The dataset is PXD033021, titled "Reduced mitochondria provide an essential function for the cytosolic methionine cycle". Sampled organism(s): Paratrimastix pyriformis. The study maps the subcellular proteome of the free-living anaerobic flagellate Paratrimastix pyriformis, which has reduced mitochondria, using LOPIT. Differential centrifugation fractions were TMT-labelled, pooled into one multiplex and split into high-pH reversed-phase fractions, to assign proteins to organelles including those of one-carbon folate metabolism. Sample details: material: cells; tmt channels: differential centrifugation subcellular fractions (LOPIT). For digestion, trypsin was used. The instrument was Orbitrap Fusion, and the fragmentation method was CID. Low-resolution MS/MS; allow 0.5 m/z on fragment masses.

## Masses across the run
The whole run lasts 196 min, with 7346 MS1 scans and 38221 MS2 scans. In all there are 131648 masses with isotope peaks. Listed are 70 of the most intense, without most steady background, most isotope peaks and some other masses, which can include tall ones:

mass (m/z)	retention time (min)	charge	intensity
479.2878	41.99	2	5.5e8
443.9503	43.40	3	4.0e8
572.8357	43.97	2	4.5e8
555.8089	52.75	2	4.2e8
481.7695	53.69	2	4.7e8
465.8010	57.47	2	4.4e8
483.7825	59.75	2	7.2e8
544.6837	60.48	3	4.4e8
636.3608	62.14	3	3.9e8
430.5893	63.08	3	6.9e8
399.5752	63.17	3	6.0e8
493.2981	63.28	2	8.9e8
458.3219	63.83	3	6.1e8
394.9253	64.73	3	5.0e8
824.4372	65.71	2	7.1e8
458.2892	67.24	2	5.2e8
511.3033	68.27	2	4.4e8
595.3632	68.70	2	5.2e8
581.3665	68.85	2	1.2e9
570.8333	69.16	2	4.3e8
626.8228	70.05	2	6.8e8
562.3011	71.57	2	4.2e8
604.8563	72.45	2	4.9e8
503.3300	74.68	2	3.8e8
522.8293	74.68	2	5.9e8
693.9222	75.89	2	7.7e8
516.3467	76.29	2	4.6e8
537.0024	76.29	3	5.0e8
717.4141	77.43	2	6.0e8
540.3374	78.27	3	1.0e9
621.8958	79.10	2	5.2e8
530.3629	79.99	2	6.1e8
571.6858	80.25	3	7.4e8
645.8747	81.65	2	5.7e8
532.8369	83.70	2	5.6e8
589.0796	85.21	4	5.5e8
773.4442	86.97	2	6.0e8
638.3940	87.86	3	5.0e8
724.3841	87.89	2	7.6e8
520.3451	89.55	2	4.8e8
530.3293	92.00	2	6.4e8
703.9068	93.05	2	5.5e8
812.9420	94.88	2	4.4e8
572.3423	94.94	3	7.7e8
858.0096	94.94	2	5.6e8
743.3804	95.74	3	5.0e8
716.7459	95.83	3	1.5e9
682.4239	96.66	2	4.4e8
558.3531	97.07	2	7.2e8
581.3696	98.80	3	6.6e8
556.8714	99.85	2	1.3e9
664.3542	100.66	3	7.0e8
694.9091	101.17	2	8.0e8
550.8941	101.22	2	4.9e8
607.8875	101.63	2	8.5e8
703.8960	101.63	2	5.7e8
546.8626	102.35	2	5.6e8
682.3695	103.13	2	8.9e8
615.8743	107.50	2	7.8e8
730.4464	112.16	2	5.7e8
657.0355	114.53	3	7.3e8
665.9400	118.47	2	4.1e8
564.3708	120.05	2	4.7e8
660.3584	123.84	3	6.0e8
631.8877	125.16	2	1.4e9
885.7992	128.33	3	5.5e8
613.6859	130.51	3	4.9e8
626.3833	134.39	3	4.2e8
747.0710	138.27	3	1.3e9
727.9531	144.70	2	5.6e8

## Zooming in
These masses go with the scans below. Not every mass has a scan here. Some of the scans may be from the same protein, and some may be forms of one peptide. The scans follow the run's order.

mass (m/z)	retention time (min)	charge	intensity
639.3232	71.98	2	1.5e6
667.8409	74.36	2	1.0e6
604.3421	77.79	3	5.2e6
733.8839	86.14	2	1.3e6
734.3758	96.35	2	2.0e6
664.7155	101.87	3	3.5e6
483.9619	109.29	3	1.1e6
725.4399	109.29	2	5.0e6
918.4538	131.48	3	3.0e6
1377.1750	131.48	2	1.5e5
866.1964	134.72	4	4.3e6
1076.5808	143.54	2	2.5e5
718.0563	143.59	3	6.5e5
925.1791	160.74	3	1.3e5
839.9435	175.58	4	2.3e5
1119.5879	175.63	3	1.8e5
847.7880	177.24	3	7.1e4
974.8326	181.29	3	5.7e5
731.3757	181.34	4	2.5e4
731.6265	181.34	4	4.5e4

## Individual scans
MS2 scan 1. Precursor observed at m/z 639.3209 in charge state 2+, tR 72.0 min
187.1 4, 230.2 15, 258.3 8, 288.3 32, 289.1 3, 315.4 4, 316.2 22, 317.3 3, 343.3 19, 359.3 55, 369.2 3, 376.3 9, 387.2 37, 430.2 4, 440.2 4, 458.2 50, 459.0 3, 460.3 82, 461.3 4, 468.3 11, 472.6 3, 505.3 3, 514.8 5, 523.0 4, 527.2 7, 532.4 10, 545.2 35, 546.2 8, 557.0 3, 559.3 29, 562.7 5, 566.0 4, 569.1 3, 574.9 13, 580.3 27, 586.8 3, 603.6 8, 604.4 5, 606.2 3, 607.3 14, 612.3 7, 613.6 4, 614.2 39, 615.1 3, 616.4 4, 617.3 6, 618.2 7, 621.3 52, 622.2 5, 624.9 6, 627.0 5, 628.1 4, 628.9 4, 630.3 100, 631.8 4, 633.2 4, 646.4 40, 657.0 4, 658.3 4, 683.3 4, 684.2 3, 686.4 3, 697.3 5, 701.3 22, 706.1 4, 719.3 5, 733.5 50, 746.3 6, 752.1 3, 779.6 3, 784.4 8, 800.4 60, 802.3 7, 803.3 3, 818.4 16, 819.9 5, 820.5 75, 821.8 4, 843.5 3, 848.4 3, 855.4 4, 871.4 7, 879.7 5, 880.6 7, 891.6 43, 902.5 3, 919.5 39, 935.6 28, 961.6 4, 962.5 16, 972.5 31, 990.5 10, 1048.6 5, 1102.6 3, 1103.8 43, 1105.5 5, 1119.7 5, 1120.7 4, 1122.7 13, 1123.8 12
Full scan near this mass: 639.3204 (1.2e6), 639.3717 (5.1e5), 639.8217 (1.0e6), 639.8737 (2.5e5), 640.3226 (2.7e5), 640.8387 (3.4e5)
Peptide: (+42.01)-SGEAASSSVTALR
Estimated confidence: firm
From: RING-type domain-containing protein (PAPYR_1042, A0ABQ8UXV0)
Peak identities:
  288.3 y2 +LR
  359.3 y3 +A
  460.3 y4 +T
  559.3 y5 +V
  646.4 y6 +S
  733.5 y7 +S
  820.5 y8 +S
  891.6 y9 +A
  962.5 y10 +A
  574.9 y12²⁺ +GE
  187.1 b2 +(+42.01)-SG
  316.2 b3 +E
  387.2 b4 +A
  458.2 b5 +A
  545.2 b6 +S
  719.3 b8 +SS
  818.4 b9 +V
  919.5 b10 +T
  990.5 b11 +A
  369.2 b4-H2O
  440.2 b5-H2O
  527.2 b6-H2O
  614.2 b7-H2O
  701.3 b8-H2O
  800.4 b9-H2O
  972.5 b11-H2O
  430.2 a5
  630.3 prec-H2O²⁺
  461.3 y4 iso1
  546.2 b6 iso1
  615.1 b7-H2O iso1

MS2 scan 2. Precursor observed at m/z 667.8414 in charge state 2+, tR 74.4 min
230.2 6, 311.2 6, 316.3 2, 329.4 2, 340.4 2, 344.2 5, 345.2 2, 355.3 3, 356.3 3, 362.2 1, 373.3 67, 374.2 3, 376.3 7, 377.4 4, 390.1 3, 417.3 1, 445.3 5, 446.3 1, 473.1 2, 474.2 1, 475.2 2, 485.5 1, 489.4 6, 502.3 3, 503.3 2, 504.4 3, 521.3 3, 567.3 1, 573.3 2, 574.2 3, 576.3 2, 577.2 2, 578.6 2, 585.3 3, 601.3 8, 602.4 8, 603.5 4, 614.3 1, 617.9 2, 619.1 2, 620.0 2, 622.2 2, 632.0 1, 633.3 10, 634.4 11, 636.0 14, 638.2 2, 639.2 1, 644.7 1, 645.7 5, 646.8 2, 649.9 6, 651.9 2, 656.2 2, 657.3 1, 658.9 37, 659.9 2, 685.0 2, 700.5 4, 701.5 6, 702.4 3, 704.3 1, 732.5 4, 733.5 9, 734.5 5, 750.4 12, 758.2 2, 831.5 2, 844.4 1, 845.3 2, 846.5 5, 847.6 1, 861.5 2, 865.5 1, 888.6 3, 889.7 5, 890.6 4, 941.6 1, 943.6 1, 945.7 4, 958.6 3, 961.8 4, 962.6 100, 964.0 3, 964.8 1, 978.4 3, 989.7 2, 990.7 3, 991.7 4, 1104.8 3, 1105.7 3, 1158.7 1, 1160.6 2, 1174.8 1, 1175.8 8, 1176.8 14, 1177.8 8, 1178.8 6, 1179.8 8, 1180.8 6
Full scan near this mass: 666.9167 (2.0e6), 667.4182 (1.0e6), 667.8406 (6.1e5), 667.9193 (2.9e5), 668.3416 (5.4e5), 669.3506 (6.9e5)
Peptide: (+229.16)-C(+57.02)VFNPDPTR
Estimated confidence: firm
From: Vegetative incompatibility protein HET-E-1 (PAPYR_5770, A0ABQ8UKT9)
Peak identities:
  373.3 y3 +PTR
  585.3 y5 +PD
  846.5 y7 +FN
  489.4 b2 +(+229.16)-C(+57.02)V
  750.4 b4 +FN
  962.6 b6 +PD
  355.3 y3-H2O
  356.3 y3-NH3
  732.5 b4-H2O
  733.5 b4-NH3
  658.9 prec-H2O²⁺
  374.2 y3 iso1
  734.5 b4-NH3 iso1

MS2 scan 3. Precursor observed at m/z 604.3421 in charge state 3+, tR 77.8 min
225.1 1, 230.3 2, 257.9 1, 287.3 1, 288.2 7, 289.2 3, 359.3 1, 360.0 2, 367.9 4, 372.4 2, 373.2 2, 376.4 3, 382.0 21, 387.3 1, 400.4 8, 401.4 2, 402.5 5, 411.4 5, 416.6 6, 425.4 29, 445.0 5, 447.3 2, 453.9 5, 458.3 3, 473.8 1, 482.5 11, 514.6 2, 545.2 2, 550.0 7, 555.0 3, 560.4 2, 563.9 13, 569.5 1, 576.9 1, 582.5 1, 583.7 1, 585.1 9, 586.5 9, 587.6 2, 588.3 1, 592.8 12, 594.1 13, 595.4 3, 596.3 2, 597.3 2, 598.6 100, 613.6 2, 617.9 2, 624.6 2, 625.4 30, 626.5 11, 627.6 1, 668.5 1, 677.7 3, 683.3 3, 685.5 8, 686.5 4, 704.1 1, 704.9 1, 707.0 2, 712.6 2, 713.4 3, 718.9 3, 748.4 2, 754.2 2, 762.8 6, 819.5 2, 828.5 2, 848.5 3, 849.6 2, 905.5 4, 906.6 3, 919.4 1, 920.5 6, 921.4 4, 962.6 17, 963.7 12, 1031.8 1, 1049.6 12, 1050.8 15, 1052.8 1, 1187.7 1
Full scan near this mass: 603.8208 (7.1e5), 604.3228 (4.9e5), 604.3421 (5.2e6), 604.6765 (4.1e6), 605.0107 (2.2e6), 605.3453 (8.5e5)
Peptide: (+229.16)-GLPQHSGGYVQAVLR
Estimated confidence: firm
From: Hydrogenase-like Nar1 protein (PAPYR_8084, A0ABQ8UGR6)
Peak identities:
  288.2 y2 +LR
  458.3 y4 +AV
  586.5 y5 +Q
  685.5 y6 +V
  848.5 y7 +Y
  905.5 y8 +G
  962.6 y9 +G
  1049.6 y10 +S
  594.1 y11²⁺ +H
  400.4 b2 +(+229.16)-GL
  625.4 b4 +PQ
  382.0 b5²⁺ +H
  906.6 b7 +SG
  482.5 b8²⁺ +G
  563.9 b9²⁺ +Y
  613.6 b10²⁺ +V
  585.1 y11-H2O²⁺
  372.4 a2
  598.6 prec-H2O³⁺
  401.4 b2 iso1
  587.6 y5 iso1
  626.5 b4 iso1
  686.5 y6 iso1
  963.7 y9 iso1

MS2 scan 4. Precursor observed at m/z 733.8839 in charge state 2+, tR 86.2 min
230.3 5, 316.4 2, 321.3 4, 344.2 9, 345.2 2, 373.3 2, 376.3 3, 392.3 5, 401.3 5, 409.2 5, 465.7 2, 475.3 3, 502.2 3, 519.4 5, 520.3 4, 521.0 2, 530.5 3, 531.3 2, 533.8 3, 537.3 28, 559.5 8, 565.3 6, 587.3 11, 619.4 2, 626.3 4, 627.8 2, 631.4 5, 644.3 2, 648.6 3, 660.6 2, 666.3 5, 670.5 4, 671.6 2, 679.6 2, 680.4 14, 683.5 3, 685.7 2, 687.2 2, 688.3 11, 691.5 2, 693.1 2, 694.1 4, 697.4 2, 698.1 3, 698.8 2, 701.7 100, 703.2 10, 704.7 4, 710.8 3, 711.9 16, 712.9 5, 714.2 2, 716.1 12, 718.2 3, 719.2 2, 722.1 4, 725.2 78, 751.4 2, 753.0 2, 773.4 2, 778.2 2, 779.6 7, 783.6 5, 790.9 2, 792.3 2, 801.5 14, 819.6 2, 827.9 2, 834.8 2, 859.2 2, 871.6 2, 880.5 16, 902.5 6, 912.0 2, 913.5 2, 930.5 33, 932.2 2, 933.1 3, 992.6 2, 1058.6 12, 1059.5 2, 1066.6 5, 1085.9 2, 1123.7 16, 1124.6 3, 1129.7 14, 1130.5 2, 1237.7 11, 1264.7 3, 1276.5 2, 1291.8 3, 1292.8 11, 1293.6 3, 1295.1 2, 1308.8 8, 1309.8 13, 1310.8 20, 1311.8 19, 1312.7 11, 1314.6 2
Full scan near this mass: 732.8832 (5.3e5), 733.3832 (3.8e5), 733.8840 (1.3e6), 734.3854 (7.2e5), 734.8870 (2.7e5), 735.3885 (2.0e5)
Peptide: (+229.16)-NGWTLEQAYR
Estimated confidence: firm
From: Hydrogenase-like Nar1 protein (PAPYR_8084, A0ABQ8UGR6)
Peak identities:
  409.2 y3 +AYR
  537.3 y4 +Q
  666.3 y5 +E
  779.6 y6 +L
  880.5 y7 +T
  1066.6 y8 +W
  533.8 y8²⁺
  1123.7 y9 +G
  344.2 b1 +(+229.16)-N
  401.3 b2 +G
  587.3 b3 +W
  688.3 b4 +T
  801.5 b5 +L
  930.5 b6 +E
  1058.6 b7 +Q
  1129.7 b8 +A
  1292.8 b9 +Y
  321.3 y2-NH3
  392.3 y3-NH3
  519.4 y4-H2O
  670.5 b4-H2O
  783.6 b5-H2O
  913.5 b6-NH3
  559.5 a3
  1264.7 a9
  725.2 prec-H2O²⁺
  671.6 b4-H2O iso1
  1059.5 b7 iso1
  1124.6 y9 iso1
  1130.5 b8 iso1

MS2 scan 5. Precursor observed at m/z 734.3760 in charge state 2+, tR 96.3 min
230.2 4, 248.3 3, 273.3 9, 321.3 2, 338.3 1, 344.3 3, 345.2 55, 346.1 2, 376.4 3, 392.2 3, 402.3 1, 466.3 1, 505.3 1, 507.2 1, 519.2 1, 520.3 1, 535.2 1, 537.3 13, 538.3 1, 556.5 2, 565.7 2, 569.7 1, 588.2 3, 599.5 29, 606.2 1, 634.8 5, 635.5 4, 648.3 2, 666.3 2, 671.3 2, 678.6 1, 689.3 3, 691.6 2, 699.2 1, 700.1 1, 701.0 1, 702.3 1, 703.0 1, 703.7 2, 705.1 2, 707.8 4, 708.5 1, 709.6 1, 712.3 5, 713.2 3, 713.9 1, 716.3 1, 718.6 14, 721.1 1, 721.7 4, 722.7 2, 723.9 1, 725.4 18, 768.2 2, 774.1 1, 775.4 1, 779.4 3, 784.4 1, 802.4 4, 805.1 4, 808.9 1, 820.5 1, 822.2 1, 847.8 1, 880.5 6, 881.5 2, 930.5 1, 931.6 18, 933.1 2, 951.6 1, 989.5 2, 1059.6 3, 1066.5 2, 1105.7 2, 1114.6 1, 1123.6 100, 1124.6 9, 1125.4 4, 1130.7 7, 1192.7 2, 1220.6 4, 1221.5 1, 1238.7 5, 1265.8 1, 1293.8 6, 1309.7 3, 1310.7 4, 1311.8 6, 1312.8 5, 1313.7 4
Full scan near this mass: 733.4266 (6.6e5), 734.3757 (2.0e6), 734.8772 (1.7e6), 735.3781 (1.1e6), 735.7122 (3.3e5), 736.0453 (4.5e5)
Against scan 4, this peptide measures about 0.98 Da heavier. Shared peaks include that scan's y4, y5, y6, y7, y8 and y9.
Peptide: (+229.16)-N(+0.98)GWTLEQAYR
Estimated confidence: firm
From: Hydrogenase-like Nar1 protein (PAPYR_8084, A0ABQ8UGR6)
Peak identities:
  537.3 y4
  666.3 y5 +E
  779.4 y6 +L
  880.5 y7 +T
  1066.5 y8 +W
  1123.6 y9 +G
  345.2 b1 +(+229.16)-N(+0.98)
  588.2 b3 +GW
  689.3 b4 +T
  802.4 b5 +L
  931.6 b6 +E
  1059.6 b7 +Q
  1130.7 b8 +A
  1293.8 b9 +Y
  321.3 y2-NH3
  392.2 y3-NH3
  671.3 b4-H2O
  725.4 prec-H2O²⁺
  538.3 y4 iso1
  881.5 y7 iso1
  1124.6 y9 iso1

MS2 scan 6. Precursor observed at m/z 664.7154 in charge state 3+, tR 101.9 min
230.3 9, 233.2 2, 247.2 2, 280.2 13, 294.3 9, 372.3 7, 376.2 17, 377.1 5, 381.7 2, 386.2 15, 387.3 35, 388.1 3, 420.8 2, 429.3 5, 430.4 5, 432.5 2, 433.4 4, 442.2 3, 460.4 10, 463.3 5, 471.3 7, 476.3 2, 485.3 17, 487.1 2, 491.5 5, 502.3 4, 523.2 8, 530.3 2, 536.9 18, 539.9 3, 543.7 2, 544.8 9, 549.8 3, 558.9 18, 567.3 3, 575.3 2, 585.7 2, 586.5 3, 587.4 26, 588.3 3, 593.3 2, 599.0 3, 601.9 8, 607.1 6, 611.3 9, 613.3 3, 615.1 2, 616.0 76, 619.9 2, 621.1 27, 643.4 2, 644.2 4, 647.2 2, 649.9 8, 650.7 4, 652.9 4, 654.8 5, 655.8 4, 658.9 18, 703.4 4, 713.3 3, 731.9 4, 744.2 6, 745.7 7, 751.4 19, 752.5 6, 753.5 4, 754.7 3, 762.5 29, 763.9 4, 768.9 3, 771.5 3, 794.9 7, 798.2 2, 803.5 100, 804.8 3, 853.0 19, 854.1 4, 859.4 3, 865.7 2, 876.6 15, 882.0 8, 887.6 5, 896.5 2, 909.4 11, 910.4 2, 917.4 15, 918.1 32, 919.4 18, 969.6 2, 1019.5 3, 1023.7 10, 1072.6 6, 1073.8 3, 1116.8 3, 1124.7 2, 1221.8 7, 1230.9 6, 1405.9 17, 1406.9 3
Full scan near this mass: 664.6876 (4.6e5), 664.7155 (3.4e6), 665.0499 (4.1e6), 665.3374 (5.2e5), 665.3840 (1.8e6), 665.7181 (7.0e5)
Peptide: (+229.16)-K(+229.16)PSPTFNPYDVLR
Estimated confidence: firm
From: Uncharacterized protein (PAPYR_10869, A0ABQ8U4Z2)
Peak identities:
  387.3 y3 +VLR
  502.3 y4 +D
  762.5 y6 +PY
  876.6 y7 +N
  1023.7 y8 +F
  1124.7 y9 +T
  1221.8 y10 +P
  611.3 y10²⁺
  1405.9 y12 +PS
  587.4 b1 +(+229.16)-K(+229.16)
  294.3 b1²⁺
  771.5 b3 +PS
  386.2 b3²⁺
  969.6 b5 +PT
  1116.8 b6 +F
  558.9 b6²⁺
  1230.9 b7 +N
  616.0 b7²⁺
  803.5 b10²⁺ +PYD
  853.0 b11²⁺ +V
  909.4 b12²⁺ +L
  485.3 y4-NH3 or b5²⁺
  658.9 prec-H2O³⁺
  388.1 y3 iso1
  588.3 b1 iso1
  1406.9 y12 iso1

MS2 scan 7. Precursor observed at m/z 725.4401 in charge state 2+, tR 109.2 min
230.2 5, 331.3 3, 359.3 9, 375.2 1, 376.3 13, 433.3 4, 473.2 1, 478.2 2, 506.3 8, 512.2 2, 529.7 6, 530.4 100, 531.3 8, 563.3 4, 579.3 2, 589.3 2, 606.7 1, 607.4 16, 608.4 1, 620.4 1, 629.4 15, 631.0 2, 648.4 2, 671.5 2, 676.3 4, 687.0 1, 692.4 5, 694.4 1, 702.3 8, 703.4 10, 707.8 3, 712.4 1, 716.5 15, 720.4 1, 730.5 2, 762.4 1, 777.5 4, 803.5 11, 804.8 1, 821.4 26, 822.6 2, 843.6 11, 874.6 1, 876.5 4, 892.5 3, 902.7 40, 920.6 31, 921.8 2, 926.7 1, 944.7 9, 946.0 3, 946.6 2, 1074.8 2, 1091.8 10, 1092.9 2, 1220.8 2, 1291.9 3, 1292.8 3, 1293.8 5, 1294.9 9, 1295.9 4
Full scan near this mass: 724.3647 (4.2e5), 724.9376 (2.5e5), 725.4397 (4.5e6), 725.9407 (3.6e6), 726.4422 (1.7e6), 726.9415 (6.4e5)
Peptide: (+229.16)-EFTLTVPGK(+229.16)
Estimated confidence: firm
From: Hydrogenase-like Nar1 protein (PAPYR_8084, A0ABQ8UGR6)
Peak identities:
  376.3 y1 +K(+229.16)
  433.3 y2 +G
  530.4 y3 +P
  629.4 y4 +V
  843.6 y6 +LT
  944.7 y7 +T
  1091.8 y8 +F
  359.3 b1 +(+229.16)-E
  506.3 b2 +F
  607.4 b3 +T
  720.4 b4 +L
  821.4 b5 +T
  920.6 b6 +V
  702.3 b4-H2O
  703.4 b4-NH3
  803.5 b5-H2O
  902.7 b6-H2O
  331.3 a1
  478.2 a2
  692.4 a4
  892.5 a6
  716.5 prec-H2O²⁺
  531.3 y3 iso1
  608.4 b3 iso1
  822.6 b5 iso1
  921.8 b6 iso1
  1092.9 y8 iso1

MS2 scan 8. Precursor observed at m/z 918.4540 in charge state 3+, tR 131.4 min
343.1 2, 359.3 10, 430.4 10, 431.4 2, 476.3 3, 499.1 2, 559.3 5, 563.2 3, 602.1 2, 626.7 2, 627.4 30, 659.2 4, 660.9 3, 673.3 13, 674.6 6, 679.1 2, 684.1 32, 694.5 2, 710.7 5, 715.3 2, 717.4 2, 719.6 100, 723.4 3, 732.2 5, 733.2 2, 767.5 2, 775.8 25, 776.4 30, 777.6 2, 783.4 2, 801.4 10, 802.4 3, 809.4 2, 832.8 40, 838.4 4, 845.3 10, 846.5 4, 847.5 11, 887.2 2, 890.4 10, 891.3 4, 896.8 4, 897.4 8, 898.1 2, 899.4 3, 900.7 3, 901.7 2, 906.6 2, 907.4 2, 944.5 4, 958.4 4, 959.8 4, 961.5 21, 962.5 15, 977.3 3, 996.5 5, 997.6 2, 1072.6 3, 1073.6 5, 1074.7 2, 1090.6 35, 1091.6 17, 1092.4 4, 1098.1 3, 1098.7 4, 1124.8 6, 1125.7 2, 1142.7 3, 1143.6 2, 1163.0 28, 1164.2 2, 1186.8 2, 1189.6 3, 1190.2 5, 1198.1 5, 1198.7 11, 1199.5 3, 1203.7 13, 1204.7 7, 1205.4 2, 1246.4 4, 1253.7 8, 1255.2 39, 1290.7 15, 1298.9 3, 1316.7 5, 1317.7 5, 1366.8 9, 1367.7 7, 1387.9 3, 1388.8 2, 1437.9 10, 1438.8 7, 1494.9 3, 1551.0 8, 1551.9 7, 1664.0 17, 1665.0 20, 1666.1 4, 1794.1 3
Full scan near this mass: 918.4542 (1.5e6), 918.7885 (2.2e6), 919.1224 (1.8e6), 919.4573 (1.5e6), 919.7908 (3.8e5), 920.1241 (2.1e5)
Peptide: (+229.16)-VFSC(+57.02)DSAQEIALIEC(+57.02)QNEAIAR
Estimated confidence: firm
From: Hydrogenase-like Nar1 protein (PAPYR_8084, A0ABQ8UGR6)
Peak identities:
  359.3 y3 +IAR
  430.4 y4 +A
  559.3 y5 +E
  673.3 y6 +N
  801.4 y7 +Q
  961.5 y8 +C(+57.02)
  1090.6 y9 +E
  1203.7 y10 +I
  1316.7 y11 +L
  659.2 y11²⁺
  1387.9 y12 +A
  694.5 y12²⁺
  476.3 b2 +(+229.16)-VF
  723.4 b4 +SC(+57.02)
  838.4 b5 +D
  996.5 b7 +SA
  1124.8 b8 +Q
  1253.7 b9 +E
  627.4 b9²⁺
  1366.8 b10 +I
  684.1 b10²⁺
  1437.9 b11 +A
  719.6 b11²⁺
  1551.0 b12 +L
  1664.0 b13 +I
  832.8 b13²⁺
  977.3 b15²⁺ +EC(+57.02)
  1163.0 b18²⁺ +QNE
  944.5 y8-NH3
  1072.6 y9-H2O
  1073.6 y9-NH3
  907.4 b6-H2O
  431.4 y4 iso1
  802.4 y7 iso1
  962.5 y8 iso1
  997.6 b7 iso1
  1074.7 y9-NH3 iso1
  1091.6 y9 iso1
  1125.7 b8 iso1
  1204.7 y10 iso1
  1317.7 y11 iso1
  1367.7 b10 iso1
  1388.8 y12 iso1
  1438.8 b11 iso1
  1551.9 b12 iso1
  1665.0 b13 iso1

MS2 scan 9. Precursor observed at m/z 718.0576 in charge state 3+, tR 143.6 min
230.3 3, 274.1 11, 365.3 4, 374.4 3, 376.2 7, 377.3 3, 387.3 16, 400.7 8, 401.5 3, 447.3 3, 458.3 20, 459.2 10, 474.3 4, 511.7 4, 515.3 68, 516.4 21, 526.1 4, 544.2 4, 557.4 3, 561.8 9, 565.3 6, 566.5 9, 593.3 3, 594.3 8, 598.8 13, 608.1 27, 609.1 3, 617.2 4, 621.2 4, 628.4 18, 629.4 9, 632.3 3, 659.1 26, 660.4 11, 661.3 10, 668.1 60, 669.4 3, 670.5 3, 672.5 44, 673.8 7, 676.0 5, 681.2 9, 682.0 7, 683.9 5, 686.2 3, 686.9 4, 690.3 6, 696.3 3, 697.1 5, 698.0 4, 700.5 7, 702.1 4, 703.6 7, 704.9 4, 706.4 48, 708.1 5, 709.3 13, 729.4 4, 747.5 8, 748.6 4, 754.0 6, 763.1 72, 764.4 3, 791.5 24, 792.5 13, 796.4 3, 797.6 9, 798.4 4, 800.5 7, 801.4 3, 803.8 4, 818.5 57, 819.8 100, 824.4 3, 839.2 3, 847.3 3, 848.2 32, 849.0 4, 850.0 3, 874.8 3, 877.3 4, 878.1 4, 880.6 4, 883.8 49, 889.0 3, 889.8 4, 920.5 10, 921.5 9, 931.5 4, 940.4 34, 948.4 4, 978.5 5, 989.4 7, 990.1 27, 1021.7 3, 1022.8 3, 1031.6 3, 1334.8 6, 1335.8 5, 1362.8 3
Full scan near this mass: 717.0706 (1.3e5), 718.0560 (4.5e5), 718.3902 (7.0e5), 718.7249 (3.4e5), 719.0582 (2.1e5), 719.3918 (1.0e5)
Peptide: (+229.16)-LMSVSAPDTTEYLGALVR
Estimated confidence: firm
From: CCR4-NOT transcription complex subunit 11 (PAPYR_1122, A0ABQ8UTM2)
Peak identities:
  274.1 y2 +VR
  387.3 y3 +L
  458.3 y4 +A
  515.3 y5 +G
  628.4 y6 +L
  791.5 y7 +Y
  920.5 y8 +E
  561.8 y10²⁺ +TT
  1334.8 y12 +PD
  668.1 y12²⁺
  703.6 y13²⁺ +A
  796.4 y15²⁺ +VS
  474.3 b2 +(+229.16)-LM
  660.4 b4 +SV
  747.5 b5 +S
  818.5 b6 +A
  566.5 b9²⁺ +PDT
  681.2 b11²⁺ +TE
  763.1 b12²⁺ +Y
  819.8 b13²⁺ +L
  848.2 b14²⁺ +G
  883.8 b15²⁺ +A
  940.4 b16²⁺ +L
  800.5 b6-H2O
  608.1 b10-H2O²⁺
  672.5 b11-H2O²⁺
  516.4 y5 iso1
  629.4 y6 iso1
  748.6 b5 iso1
  792.5 y7 iso1
  801.4 b6-H2O iso1
  1335.8 y12 iso1

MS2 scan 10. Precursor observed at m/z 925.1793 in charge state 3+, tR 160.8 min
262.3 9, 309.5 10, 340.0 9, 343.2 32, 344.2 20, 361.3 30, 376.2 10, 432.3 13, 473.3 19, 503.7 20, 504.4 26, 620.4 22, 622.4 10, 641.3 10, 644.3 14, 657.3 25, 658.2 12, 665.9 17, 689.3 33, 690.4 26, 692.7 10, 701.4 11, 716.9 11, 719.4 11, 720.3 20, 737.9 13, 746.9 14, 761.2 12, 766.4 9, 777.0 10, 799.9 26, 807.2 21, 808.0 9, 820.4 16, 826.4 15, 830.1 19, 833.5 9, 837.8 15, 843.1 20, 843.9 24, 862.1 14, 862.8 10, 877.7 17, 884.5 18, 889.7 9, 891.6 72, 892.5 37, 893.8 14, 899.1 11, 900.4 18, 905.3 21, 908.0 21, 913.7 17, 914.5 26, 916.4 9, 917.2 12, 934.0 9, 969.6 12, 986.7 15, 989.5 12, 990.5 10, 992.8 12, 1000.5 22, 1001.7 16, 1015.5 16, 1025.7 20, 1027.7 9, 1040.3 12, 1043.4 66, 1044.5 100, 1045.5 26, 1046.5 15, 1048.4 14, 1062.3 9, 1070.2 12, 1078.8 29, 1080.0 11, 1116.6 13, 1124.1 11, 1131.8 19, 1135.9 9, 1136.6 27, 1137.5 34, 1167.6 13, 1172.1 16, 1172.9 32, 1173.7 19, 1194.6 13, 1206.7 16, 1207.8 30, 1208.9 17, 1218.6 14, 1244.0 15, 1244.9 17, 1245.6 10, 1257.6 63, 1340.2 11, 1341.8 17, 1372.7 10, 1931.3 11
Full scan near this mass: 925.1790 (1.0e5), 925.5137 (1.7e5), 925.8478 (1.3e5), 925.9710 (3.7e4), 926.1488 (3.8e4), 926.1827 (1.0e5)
Peptide: (+229.16)-LPPPTGVPQTLAEAQNQLWAAVSR
Estimated confidence: firm
From: RING-type domain-containing protein (PAPYR_1042, A0ABQ8UXV0)
Peak identities:
  262.3 y2 +SR
  361.3 y3 +V
  432.3 y4 +A
  689.3 y6 +WA
  1044.5 y9 +NQL
  1172.9 y10 +Q
  622.4 y11²⁺ +A
  1372.7 y12 +E
  893.8 y16²⁺
  1167.6 y22²⁺
  343.2 b1 +(+229.16)-L
  891.6 b7
  1116.6 b9 +PQ
  701.4 b12²⁺ +TLA
  986.7 b17²⁺
  1043.4 b18²⁺ +L
  892.5 b7 iso1
  1045.5 y9 iso1
  1173.7 y10 iso1

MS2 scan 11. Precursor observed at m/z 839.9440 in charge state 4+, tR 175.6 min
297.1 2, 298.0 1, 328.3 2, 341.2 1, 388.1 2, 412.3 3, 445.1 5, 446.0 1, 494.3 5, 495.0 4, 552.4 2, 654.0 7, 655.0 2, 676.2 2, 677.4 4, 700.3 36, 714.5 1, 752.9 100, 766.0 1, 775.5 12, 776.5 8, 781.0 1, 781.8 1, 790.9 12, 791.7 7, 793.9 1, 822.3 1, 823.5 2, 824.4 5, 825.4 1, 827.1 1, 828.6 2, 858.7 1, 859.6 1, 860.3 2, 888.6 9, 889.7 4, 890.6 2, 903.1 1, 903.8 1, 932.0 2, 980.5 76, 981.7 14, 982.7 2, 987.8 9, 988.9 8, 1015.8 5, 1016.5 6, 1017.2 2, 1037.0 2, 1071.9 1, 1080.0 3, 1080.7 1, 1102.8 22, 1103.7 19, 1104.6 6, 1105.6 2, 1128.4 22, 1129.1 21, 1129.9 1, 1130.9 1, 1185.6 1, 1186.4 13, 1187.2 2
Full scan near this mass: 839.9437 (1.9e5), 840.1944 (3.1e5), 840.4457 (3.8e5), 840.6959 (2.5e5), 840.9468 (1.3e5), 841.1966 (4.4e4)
Peptide: (+229.16)-LFDAVLVDPQAPGSPFDVFIDAAAGGERPR
Estimated confidence: good
From: Guanine deaminase (PAPYR_11697, A0ABQ8U5Z1)
Peak identities:
  654.0 y19³⁺
  1015.8 y20²⁺ +A
  1080.0 y21²⁺ +Q
  1128.4 y22²⁺ +P
  790.9 y23³⁺ +D
  775.5 b5
  888.6 b6 +L
  987.8 b7 +V
  1102.8 b8 +D
  700.3 b11²⁺ +PQA
  776.5 b5 iso1
  889.7 b6 iso1
  1103.7 b8 iso1

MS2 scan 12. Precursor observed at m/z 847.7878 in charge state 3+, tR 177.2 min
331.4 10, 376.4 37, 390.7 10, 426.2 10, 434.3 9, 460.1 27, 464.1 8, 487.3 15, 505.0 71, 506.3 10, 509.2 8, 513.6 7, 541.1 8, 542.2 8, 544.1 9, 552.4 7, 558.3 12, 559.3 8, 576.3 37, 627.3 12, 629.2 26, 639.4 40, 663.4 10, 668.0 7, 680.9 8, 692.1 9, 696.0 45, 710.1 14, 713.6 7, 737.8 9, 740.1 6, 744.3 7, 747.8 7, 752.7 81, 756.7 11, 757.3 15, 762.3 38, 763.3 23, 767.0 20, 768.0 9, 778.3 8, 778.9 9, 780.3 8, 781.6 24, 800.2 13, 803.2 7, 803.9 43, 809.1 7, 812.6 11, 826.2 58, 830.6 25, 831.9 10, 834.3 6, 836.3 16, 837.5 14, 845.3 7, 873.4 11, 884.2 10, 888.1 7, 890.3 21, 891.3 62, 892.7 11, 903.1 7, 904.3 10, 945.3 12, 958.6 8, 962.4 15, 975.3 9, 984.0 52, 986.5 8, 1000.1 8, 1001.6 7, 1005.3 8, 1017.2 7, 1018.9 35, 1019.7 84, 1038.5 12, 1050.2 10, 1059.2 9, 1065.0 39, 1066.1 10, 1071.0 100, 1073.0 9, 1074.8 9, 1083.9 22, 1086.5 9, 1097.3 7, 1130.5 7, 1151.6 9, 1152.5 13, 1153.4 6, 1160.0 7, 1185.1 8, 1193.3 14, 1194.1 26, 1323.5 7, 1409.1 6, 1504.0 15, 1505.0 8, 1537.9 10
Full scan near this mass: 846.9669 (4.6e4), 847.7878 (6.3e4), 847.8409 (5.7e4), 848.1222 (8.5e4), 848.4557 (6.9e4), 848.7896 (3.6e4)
Peptide: (+229.16)-QVTAPQYMELLFEWAEK(+229.16)
Estimated confidence: firm
From: RING-type domain-containing protein (PAPYR_1042, A0ABQ8UXV0)
Peak identities:
  376.4 y1 +K(+229.16)
  505.0 y2 +E
  576.3 y3 +A
  762.3 y4 +W
  891.3 y5 +E
  1038.5 y6 +F
  1151.6 y7 +L
  558.3 b3 +(+229.16)-QVT
  629.2 b4 +A
  639.4 b9²⁺
  696.0 b10²⁺ +L
  752.7 b11²⁺ +L
  826.2 b12²⁺ +F
  890.3 b13²⁺ +E
  1018.9 b15²⁺ +WA
  487.3 y2-H2O
  744.3 y4-H2O
  873.4 y5-H2O
  836.3 b6-H2O
  1130.5 b8-H2O
  763.3 y4 iso1

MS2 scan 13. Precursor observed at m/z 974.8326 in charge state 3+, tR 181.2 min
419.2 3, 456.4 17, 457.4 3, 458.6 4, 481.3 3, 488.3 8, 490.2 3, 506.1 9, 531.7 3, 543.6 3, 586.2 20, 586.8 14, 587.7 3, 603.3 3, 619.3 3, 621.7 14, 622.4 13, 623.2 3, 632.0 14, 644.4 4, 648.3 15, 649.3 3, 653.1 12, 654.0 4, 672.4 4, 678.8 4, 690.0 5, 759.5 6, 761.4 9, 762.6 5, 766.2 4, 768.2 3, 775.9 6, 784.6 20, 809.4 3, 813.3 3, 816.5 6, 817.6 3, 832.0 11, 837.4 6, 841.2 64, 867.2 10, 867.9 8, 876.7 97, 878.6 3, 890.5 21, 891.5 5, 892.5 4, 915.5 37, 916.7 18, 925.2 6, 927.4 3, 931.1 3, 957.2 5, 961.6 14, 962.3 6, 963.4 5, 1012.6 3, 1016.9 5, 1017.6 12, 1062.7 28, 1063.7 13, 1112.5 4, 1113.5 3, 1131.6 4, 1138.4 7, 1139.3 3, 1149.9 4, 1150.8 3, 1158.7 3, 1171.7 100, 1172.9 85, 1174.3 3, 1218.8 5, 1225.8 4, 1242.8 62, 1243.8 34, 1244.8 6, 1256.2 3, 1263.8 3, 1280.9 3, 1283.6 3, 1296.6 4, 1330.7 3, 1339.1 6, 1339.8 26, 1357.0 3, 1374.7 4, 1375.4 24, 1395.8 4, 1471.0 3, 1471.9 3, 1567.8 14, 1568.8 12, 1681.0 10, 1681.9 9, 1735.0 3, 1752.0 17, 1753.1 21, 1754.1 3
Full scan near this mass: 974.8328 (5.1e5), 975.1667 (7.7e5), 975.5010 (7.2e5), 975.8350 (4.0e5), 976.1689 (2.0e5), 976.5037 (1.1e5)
Peptide: (+229.16)-LISTDGVFSMDGDIAPLAEIC(+57.02)ELAR
Estimated confidence: firm
From: Glycine C-acetyltransferase (PAPYR_2308, A0ABQ8UQ35)
Peak identities:
  488.3 y4
  648.3 y5 +C(+57.02)
  761.4 y6 +I
  890.5 y7 +E
  961.6 y8 +A
  481.3 y8²⁺
  1171.7 y10 +PL
  1242.8 y11 +A
  931.1 y17²⁺
  456.4 b2 +(+229.16)-LI
  644.4 b4 +ST
  759.5 b5 +D
  816.5 b6 +G
  915.5 b7 +V
  1062.7 b8 +F
  1149.9 b9 +S
  1280.9 b10 +M
  1395.8 b11 +D
  1567.8 b13 +GD
  784.6 b13²⁺
  1681.0 b14 +I
  841.2 b14²⁺
  1752.0 b15 +A
  876.7 b15²⁺
  925.2 b16²⁺ +P
  1138.4 b20²⁺
  832.0 b14-H2O²⁺
  457.4 b2 iso1
  649.3 y5 iso1
  762.6 y6 iso1
  817.6 b6 iso1
  891.5 y7 iso1
  916.7 b7 iso1
  1063.7 b8 iso1
  1150.8 b9 iso1
  1172.9 y10 iso1
  1243.8 y11 iso1
  1568.8 b13 iso1
  1681.9 b14 iso1
  1753.1 b15 iso1

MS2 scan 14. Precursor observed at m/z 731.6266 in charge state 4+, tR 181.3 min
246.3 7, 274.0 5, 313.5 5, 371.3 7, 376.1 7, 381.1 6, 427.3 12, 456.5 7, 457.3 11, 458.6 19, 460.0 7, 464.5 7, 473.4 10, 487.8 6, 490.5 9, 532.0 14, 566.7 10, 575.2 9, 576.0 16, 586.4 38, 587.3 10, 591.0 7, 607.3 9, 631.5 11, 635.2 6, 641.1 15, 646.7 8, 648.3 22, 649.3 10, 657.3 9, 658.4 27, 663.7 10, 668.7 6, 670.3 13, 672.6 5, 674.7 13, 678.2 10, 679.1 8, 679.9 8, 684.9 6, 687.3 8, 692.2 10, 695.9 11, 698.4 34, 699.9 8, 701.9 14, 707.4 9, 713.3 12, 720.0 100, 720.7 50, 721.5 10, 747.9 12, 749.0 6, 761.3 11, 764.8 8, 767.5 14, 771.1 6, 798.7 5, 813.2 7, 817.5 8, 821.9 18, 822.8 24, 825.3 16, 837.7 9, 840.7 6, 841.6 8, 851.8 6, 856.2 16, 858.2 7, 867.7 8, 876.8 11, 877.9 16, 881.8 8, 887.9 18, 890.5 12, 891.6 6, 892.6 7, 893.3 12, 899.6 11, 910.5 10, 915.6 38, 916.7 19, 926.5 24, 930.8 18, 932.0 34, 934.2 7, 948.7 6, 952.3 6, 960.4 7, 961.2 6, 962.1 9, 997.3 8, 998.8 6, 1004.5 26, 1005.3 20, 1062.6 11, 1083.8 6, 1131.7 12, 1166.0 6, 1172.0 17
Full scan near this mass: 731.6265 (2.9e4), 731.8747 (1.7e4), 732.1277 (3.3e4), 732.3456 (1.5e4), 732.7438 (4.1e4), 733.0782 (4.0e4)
Peptide: (+229.16)-LISTDGVFSMDGDIAPLAEIC(+57.02)ELAR at M+1
Estimated confidence: firm
From: Glycine C-acetyltransferase (PAPYR_2308, A0ABQ8UQ35)
Peak identities:
  246.3 y2 +AR
  648.3 y5 +C(+57.02)EL
  761.3 y6 +I
  890.5 y7 +E
  586.4 y10²⁺ +PLA
  764.8 y14²⁺
  821.9 y15²⁺ +D
  887.9 y16²⁺ +M
  1004.5 y18²⁺ +FS
  456.5 b2 +(+229.16)-LI
  915.6 b7
  1062.6 b8 +F
  698.4 b11²⁺ +SMD
  876.8 b15²⁺
  649.3 y5 iso1
  891.6 y7 iso1
  916.7 b7 iso1

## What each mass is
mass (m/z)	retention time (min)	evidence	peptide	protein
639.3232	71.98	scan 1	(+42.01)-SGEAASSSVTALR	RING-type domain-containing protein (A0ABQ8UXV0)
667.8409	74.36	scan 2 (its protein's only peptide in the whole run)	(+229.16)-C(+57.02)VFNPDPTR	Vegetative incompatibility protein HET-E-1 (A0ABQ8UKT9) (rests on one peptide)
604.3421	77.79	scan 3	(+229.16)-GLPQHSGGYVQAVLR	Hydrogenase-like Nar1 protein (A0ABQ8UGR6)
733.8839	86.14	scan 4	(+229.16)-NGWTLEQAYR	Hydrogenase-like Nar1 protein (A0ABQ8UGR6)
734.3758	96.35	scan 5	(+229.16)-N(+0.98)GWTLEQAYR	Hydrogenase-like Nar1 protein (A0ABQ8UGR6)
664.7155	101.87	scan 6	(+229.16)-K(+229.16)PSPTFNPYDVLR	Uncharacterized protein (A0ABQ8U4Z2)
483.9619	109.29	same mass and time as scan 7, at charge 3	(+229.16)-EFTLTVPGK(+229.16)	Hydrogenase-like Nar1 protein (A0ABQ8UGR6)
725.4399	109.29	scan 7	(+229.16)-EFTLTVPGK(+229.16)	Hydrogenase-like Nar1 protein (A0ABQ8UGR6)
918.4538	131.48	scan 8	(+229.16)-VFSC(+57.02)DSAQEIALIEC(+57.02)QNEAIAR	Hydrogenase-like Nar1 protein (A0ABQ8UGR6)
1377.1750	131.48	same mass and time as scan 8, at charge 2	(+229.16)-VFSC(+57.02)DSAQEIALIEC(+57.02)QNEAIAR	Hydrogenase-like Nar1 protein (A0ABQ8UGR6)
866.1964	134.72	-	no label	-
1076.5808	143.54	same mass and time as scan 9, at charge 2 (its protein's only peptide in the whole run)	(+229.16)-LMSVSAPDTTEYLGALVR	CCR4-NOT transcription complex subunit 11 (A0ABQ8UTM2) (rests on one peptide)
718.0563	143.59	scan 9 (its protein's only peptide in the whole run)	(+229.16)-LMSVSAPDTTEYLGALVR	CCR4-NOT transcription complex subunit 11 (A0ABQ8UTM2) (rests on one peptide)
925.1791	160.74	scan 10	(+229.16)-LPPPTGVPQTLAEAQNQLWAAVSR	RING-type domain-containing protein (A0ABQ8UXV0)
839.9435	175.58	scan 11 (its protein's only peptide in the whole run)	(+229.16)-LFDAVLVDPQAPGSPFDVFIDAAAGGERPR	Guanine deaminase (A0ABQ8U5Z1) (rests on one peptide)
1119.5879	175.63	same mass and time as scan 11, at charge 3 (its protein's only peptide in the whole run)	(+229.16)-LFDAVLVDPQAPGSPFDVFIDAAAGGERPR	Guanine deaminase (A0ABQ8U5Z1) (rests on one peptide)
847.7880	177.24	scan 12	(+229.16)-QVTAPQYMELLFEWAEK(+229.16)	RING-type domain-containing protein (A0ABQ8UXV0)
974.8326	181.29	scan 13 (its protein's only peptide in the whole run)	(+229.16)-LISTDGVFSMDGDIAPLAEIC(+57.02)ELAR	Glycine C-acetyltransferase (A0ABQ8UQ35) (rests on one peptide)
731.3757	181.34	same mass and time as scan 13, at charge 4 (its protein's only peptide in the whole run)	(+229.16)-LISTDGVFSMDGDIAPLAEIC(+57.02)ELAR	Glycine C-acetyltransferase (A0ABQ8UQ35) (rests on one peptide)
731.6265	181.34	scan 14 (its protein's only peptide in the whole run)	(+229.16)-LISTDGVFSMDGDIAPLAEIC(+57.02)ELAR at M+1	Glycine C-acetyltransferase (A0ABQ8UQ35) (rests on one peptide)

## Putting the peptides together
- Scans 1, 10 and 12: 3 peptides of RING-type domain-containing protein (PAPYR_1042, A0ABQ8UXV0). These scans cover residues 2-14, 64-80 and 213-236 of its 317 residues.
- Scans 3, 4, 5, 7 and 8: 4 peptides of Hydrogenase-like Nar1 protein (PAPYR_8084, A0ABQ8UGR6). These scans cover residues 101-110, 125-146, 287-301 and 334-342 of its 461 residues.